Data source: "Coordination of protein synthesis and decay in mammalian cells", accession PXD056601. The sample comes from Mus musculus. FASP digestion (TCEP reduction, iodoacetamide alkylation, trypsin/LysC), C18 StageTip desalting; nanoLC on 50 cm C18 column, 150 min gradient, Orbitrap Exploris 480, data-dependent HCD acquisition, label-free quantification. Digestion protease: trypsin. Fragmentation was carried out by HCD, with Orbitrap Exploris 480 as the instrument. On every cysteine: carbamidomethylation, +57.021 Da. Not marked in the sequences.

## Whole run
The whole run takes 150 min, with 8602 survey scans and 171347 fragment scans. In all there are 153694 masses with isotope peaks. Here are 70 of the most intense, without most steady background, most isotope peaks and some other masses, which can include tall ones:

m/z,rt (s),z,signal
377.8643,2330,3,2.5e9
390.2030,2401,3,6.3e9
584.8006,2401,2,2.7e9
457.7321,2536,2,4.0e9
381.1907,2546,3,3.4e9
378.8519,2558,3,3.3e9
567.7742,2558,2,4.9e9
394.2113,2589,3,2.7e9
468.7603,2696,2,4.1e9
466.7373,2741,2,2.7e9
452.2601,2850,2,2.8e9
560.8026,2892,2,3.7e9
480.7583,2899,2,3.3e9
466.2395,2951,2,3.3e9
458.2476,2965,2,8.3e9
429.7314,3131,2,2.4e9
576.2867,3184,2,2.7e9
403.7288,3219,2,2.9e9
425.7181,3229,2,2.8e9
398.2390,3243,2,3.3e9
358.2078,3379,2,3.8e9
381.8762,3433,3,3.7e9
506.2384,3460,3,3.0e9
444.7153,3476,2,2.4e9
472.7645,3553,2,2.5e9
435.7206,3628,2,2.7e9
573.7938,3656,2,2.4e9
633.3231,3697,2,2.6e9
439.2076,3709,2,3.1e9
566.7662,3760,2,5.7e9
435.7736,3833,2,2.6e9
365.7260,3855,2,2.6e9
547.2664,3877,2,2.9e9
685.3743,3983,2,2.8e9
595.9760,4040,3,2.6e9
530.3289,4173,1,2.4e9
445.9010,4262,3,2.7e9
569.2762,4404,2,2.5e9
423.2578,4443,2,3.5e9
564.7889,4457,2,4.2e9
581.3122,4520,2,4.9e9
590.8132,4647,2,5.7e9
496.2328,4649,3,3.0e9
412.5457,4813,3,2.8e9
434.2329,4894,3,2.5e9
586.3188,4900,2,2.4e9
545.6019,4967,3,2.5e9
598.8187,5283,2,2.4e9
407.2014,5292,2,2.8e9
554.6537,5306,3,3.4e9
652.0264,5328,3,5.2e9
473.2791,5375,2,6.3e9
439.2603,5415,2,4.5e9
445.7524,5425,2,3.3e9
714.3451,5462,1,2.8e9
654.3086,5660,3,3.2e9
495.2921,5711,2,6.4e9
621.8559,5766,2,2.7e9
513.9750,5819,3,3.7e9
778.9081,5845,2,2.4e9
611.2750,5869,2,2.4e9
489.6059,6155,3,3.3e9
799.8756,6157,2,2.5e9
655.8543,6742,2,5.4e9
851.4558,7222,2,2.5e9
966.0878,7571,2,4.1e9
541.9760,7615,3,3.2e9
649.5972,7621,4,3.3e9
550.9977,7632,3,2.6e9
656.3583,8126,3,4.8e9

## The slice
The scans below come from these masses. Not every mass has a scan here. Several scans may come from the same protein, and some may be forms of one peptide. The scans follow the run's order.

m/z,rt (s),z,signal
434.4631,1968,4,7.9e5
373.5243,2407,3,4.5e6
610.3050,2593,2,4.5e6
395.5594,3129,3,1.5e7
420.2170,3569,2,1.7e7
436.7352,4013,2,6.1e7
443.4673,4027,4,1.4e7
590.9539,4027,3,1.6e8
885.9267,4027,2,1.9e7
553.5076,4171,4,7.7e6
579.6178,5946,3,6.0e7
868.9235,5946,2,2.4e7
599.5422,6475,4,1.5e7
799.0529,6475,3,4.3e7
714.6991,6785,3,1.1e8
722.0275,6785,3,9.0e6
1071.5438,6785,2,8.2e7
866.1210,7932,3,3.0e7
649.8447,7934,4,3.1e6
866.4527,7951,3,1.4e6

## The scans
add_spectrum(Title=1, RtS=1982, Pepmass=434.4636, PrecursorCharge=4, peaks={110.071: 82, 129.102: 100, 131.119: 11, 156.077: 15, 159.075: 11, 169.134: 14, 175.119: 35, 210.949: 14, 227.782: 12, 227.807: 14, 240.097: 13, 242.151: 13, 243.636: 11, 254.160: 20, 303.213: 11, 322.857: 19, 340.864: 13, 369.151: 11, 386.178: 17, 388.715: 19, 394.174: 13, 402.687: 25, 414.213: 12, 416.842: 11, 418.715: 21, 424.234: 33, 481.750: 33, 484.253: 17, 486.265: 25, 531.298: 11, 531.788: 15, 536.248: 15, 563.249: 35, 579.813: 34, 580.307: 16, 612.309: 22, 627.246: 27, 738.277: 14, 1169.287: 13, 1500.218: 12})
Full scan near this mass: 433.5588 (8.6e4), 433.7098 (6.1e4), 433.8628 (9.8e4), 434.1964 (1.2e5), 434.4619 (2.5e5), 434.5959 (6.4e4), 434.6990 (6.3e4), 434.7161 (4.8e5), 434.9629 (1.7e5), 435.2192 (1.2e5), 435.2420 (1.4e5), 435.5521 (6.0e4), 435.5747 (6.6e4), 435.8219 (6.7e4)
Labelled peaks: none
Interpretation: no peptide assigned

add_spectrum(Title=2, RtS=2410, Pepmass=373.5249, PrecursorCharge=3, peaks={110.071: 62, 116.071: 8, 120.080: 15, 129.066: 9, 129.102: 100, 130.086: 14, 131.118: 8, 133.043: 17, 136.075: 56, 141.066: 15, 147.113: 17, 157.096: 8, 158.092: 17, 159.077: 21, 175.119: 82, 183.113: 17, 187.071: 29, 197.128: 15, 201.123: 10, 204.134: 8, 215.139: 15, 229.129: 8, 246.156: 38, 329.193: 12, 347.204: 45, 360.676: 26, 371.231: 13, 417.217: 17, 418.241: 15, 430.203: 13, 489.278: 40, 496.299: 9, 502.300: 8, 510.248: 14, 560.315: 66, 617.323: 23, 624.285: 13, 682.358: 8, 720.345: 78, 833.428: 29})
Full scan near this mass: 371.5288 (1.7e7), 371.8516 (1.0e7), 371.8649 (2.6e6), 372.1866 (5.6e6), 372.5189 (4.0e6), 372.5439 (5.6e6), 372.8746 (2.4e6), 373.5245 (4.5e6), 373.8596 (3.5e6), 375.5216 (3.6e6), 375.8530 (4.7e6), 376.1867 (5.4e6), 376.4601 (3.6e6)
Labelled peaks:
129.066,int. AG
129.102,a2
133.043,imm. C(cam)
157.096,b2
158.092,y1-NH3
159.077,int. GE-CO
175.119,y1
187.071,int. GE
360.676,y6^2
417.217,y7^2
489.278,y4
510.248,y9^2
560.315,y5
720.345,y6
833.428,y7
Interpretation: VGELCAGKER (confidence 99%)
Protein: Vinculin (Vcl, Q64727)

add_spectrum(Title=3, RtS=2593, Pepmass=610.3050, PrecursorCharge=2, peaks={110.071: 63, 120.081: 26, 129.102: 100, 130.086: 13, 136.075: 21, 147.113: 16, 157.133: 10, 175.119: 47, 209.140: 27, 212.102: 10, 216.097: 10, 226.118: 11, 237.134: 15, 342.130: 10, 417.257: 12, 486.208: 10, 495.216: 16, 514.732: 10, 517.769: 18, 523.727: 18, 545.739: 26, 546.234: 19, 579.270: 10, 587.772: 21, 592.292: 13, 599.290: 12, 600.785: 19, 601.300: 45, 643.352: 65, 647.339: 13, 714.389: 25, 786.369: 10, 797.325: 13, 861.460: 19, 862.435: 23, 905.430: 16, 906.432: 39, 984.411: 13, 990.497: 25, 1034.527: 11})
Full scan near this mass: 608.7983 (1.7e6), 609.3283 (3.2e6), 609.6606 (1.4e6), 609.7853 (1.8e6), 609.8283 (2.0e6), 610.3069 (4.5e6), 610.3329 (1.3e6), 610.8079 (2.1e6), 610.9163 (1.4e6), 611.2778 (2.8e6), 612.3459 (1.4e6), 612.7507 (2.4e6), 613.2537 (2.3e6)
Labelled peaks:
120.081,imm. F
175.119,y1
212.102,b2-H2O
342.130,b3-NH3
417.257,y4
601.300,parent-H2O^2
643.352,y6
714.389,y7
861.460,y8
990.497,y9
Interpretation: QTEFAPEGGKR (confidence 99%)
Protein: ARL14 effector protein (Arl14ep, Q8BIX3)

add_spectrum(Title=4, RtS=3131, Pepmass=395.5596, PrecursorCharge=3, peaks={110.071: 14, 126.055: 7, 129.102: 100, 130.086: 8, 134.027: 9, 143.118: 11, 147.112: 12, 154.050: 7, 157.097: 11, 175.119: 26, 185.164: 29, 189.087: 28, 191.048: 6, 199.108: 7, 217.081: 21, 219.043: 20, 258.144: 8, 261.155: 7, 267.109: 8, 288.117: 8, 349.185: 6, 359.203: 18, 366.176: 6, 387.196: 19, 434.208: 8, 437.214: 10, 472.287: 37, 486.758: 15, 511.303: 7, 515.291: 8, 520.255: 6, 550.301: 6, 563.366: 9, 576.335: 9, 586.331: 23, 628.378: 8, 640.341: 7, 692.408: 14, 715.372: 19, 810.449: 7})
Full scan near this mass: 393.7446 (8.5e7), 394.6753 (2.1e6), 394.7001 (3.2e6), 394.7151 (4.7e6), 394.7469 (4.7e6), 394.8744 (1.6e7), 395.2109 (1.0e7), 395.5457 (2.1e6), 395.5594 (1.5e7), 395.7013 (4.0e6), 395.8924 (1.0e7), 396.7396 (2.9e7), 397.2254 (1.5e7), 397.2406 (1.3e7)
Labelled peaks:
175.119,y1
185.164,a2
258.144,int. SGL
349.185,y6-H2O^2
387.196,y3
486.758,y9^2
515.291,y4
586.331,y5
715.372,y6
810.449,y7-H2O
Interpretation: LVSGLEAKPDR (confidence 99%)
Protein: T-box transcription factor TBX3 (Tbx3, P70324)

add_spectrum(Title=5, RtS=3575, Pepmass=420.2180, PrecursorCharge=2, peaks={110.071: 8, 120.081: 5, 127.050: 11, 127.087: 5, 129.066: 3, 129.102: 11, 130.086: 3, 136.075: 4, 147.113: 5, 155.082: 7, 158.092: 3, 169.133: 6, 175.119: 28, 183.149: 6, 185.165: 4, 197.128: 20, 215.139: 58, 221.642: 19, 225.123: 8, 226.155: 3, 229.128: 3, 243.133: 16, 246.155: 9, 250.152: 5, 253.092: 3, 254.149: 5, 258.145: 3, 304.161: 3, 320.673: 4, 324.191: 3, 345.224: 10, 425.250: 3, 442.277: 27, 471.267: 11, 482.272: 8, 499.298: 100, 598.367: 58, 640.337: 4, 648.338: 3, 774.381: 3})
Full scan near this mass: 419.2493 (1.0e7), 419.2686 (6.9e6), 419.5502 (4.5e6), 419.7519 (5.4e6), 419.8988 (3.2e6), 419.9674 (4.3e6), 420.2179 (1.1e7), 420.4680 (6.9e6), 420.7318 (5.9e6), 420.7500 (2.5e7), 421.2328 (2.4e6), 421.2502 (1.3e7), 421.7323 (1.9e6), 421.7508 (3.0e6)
Labelled peaks: none
Interpretation: not identified

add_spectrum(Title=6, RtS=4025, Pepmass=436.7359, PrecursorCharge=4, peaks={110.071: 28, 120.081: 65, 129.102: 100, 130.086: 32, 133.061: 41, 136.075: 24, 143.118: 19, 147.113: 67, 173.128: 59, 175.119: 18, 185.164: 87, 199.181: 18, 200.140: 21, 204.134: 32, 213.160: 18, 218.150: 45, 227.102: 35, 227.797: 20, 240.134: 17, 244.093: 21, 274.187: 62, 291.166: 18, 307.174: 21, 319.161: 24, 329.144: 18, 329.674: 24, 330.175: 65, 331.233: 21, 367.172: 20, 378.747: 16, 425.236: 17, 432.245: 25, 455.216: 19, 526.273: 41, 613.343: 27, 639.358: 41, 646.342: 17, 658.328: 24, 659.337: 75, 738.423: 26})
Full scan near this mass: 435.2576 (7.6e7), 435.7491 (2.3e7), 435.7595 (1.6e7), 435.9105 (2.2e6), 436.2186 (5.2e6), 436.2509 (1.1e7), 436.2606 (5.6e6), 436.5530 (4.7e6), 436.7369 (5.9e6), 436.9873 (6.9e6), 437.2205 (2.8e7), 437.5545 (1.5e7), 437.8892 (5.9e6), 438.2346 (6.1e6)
Labelled peaks: none
Interpretation: not identified

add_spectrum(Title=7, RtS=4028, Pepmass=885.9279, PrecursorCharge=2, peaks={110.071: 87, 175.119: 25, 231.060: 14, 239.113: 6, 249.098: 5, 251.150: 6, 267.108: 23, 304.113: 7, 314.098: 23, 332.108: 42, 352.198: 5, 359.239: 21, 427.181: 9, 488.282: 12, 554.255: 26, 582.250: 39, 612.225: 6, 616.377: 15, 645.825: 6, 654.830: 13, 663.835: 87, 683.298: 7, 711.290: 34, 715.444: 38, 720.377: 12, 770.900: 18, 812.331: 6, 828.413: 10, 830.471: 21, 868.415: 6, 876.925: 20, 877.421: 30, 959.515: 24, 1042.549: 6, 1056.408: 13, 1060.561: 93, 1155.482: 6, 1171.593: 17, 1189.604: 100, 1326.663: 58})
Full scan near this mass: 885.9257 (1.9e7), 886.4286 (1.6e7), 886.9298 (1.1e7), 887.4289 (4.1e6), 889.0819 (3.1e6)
Labelled peaks:
110.071,imm. H
175.119,y1
231.060,b2
239.113,int. HE-CO
249.098,int. HE-H2O
251.150,int. LH
267.108,int. HE
304.113,a3
314.098,b3-H2O
332.108,b3
352.198,int. TLH
359.239,y3
427.181,b4-H2O
488.282,y4
554.255,a5
582.250,b5
616.377,y5
654.830,y11-H2O^2
663.835,y11^2
683.298,a6
711.290,b6
715.444,y6
720.377,y12^2
770.900,y13^2
828.413,y14^2
830.471,y7
876.925,parent-H2O^2
877.421,parent-NH3^2
959.515,y8
1042.549,y9-H2O
1056.408,b9
1060.561,y9
1155.482,b10
1171.593,y10-H2O
1189.604,y10
1326.663,y11
Interpretation: DDTLHETEDVKEAIR (confidence 99%)
Protein: Cytochrome b-c1 complex subunit 7 (Uqcrb, Q9D855)

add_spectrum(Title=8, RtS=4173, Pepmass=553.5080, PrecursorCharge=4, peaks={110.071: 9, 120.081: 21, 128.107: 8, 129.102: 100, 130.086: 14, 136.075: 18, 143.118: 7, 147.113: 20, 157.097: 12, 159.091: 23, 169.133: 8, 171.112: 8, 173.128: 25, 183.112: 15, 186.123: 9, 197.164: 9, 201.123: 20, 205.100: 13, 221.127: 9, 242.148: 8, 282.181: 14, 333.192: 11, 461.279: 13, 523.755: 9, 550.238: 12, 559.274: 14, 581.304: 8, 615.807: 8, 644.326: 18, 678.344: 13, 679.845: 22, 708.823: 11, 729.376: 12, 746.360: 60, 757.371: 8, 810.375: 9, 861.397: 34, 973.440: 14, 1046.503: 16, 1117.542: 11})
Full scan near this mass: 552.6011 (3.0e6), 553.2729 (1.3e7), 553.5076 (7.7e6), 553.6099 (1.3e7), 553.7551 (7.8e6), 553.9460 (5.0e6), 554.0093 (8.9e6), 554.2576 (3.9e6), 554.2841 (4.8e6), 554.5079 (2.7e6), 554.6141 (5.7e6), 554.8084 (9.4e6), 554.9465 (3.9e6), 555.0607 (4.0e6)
Labelled peaks:
110.071,imm. H
129.102,y1-H2O
130.086,y1-NH3
147.113,y1
201.123,y2-NH3
205.100,a2
461.279,y8^2
Interpretation: TMEPEEDVEDDPKVHLEAK (confidence 60%)
Protein: T-box transcription factor TBX3 (Tbx3, P70324), if the peptide is right
Probable co-eluting peptide: VTVAGLAGKDPVQCSR, 3+, precursor 553.29. Ions: y4 550.238, y6 746.360, y9 1046.503, y10 1117.542

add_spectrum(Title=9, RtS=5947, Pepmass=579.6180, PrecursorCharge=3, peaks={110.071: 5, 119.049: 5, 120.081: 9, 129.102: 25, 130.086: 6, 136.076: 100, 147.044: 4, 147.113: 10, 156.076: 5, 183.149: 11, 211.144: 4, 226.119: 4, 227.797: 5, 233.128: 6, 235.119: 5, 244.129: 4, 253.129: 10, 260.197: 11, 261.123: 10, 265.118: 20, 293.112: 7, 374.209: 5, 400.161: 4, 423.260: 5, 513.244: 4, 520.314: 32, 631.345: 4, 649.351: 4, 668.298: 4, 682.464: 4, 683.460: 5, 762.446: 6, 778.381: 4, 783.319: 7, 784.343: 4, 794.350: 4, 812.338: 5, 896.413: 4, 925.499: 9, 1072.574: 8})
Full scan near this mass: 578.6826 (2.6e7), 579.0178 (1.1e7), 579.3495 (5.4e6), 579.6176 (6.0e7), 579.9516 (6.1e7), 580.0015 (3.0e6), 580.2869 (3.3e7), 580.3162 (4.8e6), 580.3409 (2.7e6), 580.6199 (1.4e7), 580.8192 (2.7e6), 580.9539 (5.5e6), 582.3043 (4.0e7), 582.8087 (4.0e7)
Labelled peaks:
120.081,imm. F
129.102,y1-H2O
130.086,y1-NH3
136.076,imm. Y
147.113,y1
233.128,int. PY-CO
244.129,int. DK
260.197,y2
261.123,int. PY
265.118,a2
293.112,b2
374.209,int. PYL
423.260,y3
520.314,y4
631.345,y5-H2O
649.351,y5
762.446,y6
778.381,y12-H2O^2
794.350,b6-H2O
812.338,b6
925.499,y7
1072.574,y8
Interpretation: YEEDKFYLEPYLK (confidence 99%)
Protein: Cytochrome b-c1 complex subunit 7 (Uqcrb, Q9D855)

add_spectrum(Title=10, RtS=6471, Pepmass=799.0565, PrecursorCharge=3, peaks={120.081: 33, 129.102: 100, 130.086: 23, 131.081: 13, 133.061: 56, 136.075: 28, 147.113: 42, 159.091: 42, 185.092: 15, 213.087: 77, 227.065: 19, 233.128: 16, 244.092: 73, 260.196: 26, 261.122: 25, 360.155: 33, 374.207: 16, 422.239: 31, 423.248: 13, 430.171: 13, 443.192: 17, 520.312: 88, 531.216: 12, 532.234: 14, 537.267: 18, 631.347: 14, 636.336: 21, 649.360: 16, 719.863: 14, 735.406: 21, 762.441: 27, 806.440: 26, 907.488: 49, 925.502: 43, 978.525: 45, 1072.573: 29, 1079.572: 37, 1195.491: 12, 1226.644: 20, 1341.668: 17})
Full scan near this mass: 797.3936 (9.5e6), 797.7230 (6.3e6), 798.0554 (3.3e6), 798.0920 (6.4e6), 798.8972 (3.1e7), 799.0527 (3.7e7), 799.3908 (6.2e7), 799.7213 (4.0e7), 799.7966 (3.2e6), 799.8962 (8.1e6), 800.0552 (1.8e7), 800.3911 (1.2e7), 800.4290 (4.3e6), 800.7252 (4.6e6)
Relative to scan 9, the neutral mass is about 658.32 Da heavier. Recurring here: that scan's y1, y2, y4, y5, y6, y7 and y8.
Labelled peaks:
120.081,imm. F
129.102,y1-H2O
130.086,y1-NH3
136.075,imm. Y
147.113,y1
159.091,imm. W
227.065,b2-NH3
233.128,int. PY-CO
244.092,b2
260.196,y2
261.122,int. PY
374.207,int. PYL
430.171,b3
520.312,y4
531.216,b4
631.347,y5-H2O
649.360,y5
762.441,y6
907.488,y7-H2O
925.502,y7
1072.573,y8
1195.491,b9
Interpretation: DQWTKYEEDKFYLEPYLK (confidence 99%)
Protein: Cytochrome b-c1 complex subunit 7 (Uqcrb, Q9D855)
Probable co-eluting peptide: SAPDFTATAVVDGAFK, 2+, precursor 798.90. Ions: y4 422.239, y5 537.267, y6 636.336, y7 735.406, y8 806.440, y10 978.525, y11 1079.572, y12 1226.644, y13 1341.668

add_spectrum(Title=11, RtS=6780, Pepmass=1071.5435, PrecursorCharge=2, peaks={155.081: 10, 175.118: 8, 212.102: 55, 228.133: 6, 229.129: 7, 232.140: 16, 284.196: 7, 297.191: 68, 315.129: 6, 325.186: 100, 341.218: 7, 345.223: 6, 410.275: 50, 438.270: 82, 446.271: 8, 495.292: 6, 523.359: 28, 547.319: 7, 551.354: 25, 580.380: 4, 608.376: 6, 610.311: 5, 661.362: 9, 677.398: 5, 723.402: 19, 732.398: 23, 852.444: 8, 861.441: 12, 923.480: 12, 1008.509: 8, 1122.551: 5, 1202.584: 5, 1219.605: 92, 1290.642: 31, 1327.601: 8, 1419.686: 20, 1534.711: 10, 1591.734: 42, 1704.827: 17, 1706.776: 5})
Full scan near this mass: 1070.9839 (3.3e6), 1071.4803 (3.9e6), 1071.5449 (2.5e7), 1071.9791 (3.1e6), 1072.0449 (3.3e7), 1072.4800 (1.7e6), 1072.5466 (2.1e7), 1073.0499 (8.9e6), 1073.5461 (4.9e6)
Labelled peaks:
155.081,b2
175.118,y1
212.102,b3
228.133,int. GGL
232.140,y2
284.196,int. GLL
297.191,a4
315.129,int. EAN
325.186,b4
341.218,int. GGLL
345.223,y3
410.275,a5
438.270,b5
446.271,y4
523.359,a6
547.319,y5
551.354,b6
580.380,a7
608.376,b7
610.311,y11^2
661.362,y6
723.402,b8
732.398,y7
852.444,b9
861.441,y8
923.480,b10
1008.509,y9
1122.551,y10
1202.584,y11-NH3
1219.605,y11
1290.642,y12
1419.686,y13
1534.711,y14
1591.734,y15
1704.827,y16
Interpretation: PGGLLLGDEAPNFEANTTIGR (confidence 99%)
Protein: Peroxiredoxin-6 (Prdx6, O08709)

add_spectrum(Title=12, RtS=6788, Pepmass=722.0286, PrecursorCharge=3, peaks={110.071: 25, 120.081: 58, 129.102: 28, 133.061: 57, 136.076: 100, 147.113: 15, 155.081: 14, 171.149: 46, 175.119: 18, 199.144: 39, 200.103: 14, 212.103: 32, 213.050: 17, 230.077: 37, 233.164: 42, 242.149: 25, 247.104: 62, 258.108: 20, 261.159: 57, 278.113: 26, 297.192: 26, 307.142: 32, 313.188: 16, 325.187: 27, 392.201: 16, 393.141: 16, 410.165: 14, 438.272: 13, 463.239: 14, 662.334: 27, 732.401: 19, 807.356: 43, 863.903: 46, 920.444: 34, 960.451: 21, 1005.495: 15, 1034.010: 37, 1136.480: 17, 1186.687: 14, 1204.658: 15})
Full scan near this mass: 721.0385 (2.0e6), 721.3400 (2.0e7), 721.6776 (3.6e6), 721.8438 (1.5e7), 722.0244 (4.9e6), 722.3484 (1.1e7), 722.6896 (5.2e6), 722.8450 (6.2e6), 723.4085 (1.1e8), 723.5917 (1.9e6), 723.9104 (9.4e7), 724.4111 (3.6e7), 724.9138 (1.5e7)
Labelled peaks:
120.081,imm. F
155.081,b2
175.119,y1
212.103,b3
297.192,a4
325.187,b4
438.272,b5
732.401,y7
807.356,y15^2
863.903,y16^2
920.444,y17^2
1005.495,y19^2
1034.010,y20^2
Interpretation: PGGLLLGDEAPNFEANTTIGR + a sodium ion in place of a proton (+21.982 Da) (site open) (confidence 40%)
Protein: Peroxiredoxin-6 (Prdx6, O08709), if the peptide is right

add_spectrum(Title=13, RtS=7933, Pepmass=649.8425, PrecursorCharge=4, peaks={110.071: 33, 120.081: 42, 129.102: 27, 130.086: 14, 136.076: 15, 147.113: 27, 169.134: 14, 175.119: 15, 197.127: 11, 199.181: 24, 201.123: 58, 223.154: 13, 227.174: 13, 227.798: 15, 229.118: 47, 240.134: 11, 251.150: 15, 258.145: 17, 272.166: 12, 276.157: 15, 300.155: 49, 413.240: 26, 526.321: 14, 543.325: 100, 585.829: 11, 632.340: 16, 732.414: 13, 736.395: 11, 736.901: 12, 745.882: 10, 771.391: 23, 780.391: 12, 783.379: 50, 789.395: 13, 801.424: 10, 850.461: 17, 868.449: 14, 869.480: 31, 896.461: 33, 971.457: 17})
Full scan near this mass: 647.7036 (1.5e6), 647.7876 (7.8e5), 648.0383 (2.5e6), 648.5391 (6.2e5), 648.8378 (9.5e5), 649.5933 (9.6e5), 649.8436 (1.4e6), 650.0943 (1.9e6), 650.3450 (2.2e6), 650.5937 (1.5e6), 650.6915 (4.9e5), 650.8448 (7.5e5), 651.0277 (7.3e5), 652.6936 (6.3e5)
Labelled peaks:
169.134,int. PV-CO
175.119,y1
197.127,int. PV
199.181,int. IL-CO
201.123,a2
227.174,int. IL
229.118,b2
240.134,int. EK-H2O
258.145,int. EK
272.166,y5^2
300.155,b3
413.240,b4
526.321,b5
543.325,y5
771.391,y14^2
896.461,b17-NH3^2
Interpretation: DLAILLGMLDPVEKDANNMPVTAR (confidence 90%)
Protein: a variant or close relative of Peroxiredoxin-6 (Prdx6, O08709)

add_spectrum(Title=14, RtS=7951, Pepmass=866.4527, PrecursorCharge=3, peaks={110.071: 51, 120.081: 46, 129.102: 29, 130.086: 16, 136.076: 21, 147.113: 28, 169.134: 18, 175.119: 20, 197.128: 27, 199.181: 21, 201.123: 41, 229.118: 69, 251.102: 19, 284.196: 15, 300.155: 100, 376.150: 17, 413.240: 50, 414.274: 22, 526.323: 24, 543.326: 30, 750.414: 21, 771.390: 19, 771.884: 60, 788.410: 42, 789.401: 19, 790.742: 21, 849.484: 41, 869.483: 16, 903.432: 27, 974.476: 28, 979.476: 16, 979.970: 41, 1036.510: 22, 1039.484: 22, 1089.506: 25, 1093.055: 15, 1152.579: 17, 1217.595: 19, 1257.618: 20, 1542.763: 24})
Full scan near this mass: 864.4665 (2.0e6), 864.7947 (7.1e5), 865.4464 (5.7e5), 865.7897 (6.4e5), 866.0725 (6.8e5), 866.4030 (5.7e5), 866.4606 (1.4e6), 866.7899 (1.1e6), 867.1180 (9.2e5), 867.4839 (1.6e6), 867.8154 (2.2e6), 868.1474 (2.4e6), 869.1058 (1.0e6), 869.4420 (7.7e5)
Relative to scan 13, the neutral mass is about 1.00 Da heavier. Shared peaks include scan 13's b2, b3, b4, b5, y1 and y5. Moved by the same mass, divided by the ion's charge: scan 13's y14^2 to 771.884.
Labelled peaks:
169.134,int. PV-CO
175.119,y1
197.128,int. PV
201.123,a2
229.118,b2
284.196,int. LLG
300.155,b3
413.240,b4
526.323,b5
543.326,y5
771.390,y7-NH3
771.884,y14^2
788.410,y7
903.432,y8
974.476,y9
979.970,y18^2
1036.510,y19^2
1089.506,y10
1093.055,y20^2
1217.595,y11
1542.763,y14
Interpretation: DLAILLGMLDPVEKDAN[Deamidated]NMPVTAR (confidence 95%); else DLAILLGMLDPVEKDANN[Deamidated]MPVTAR (confidence 5%)
The peaks do not settle the modification site.
Protein: a variant or close relative of Peroxiredoxin-6 (Prdx6, O08709)

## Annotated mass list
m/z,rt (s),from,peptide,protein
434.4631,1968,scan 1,not assigned,-
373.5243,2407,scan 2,VGELCAGKER,Vcl
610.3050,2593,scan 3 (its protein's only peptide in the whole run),QTEFAPEGGKR,Arl14ep (rests on one peptide)
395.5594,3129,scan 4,LVSGLEAKPDR,Tbx3
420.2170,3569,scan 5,not assigned,-
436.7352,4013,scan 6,not assigned,-
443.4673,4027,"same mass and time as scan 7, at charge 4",DDTLHETEDVKEAIR,Uqcrb
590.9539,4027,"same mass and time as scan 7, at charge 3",DDTLHETEDVKEAIR,Uqcrb
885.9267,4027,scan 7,DDTLHETEDVKEAIR,Uqcrb
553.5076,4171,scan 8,TMEPEEDVEDDPKVHLEAK (uncertain),"Tbx3, if the peptide is right"
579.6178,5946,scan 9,YEEDKFYLEPYLK,Uqcrb
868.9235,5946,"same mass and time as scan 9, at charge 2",YEEDKFYLEPYLK,Uqcrb
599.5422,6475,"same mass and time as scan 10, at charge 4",DQWTKYEEDKFYLEPYLK,Uqcrb
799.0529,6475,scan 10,DQWTKYEEDKFYLEPYLK,Uqcrb
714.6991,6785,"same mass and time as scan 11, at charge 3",PGGLLLGDEAPNFEANTTIGR,Prdx6
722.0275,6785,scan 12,PGGLLLGDEAPNFEANTTIGR with a sodium ion in place of a proton (+21.982 Da) (unlocalised) (only a guess),"Prdx6, if the peptide is right"
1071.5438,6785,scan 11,PGGLLLGDEAPNFEANTTIGR,Prdx6
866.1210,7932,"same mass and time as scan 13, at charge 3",DLAILLGMLDPVEKDANNMPVTAR,a variant or close relative of Prdx6
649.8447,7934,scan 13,DLAILLGMLDPVEKDANNMPVTAR,a variant or close relative of Prdx6
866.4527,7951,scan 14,DLAILLGMLDPVEKDAN[Deamidated]NMPVTAR (site uncertain),a variant or close relative of Prdx6

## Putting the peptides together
- Scans 7, 9 and 10: 3 peptides of Cytochrome b-c1 complex subunit 7 (Uqcrb, Q9D855). These scans cover residues 35-49 and 79-96 of its 111 residues.
- Scans 11, 13 and 14: 2 peptides of Peroxiredoxin-6 (Prdx6, O08709) or of its close relatives. Scan 12 may belong here too.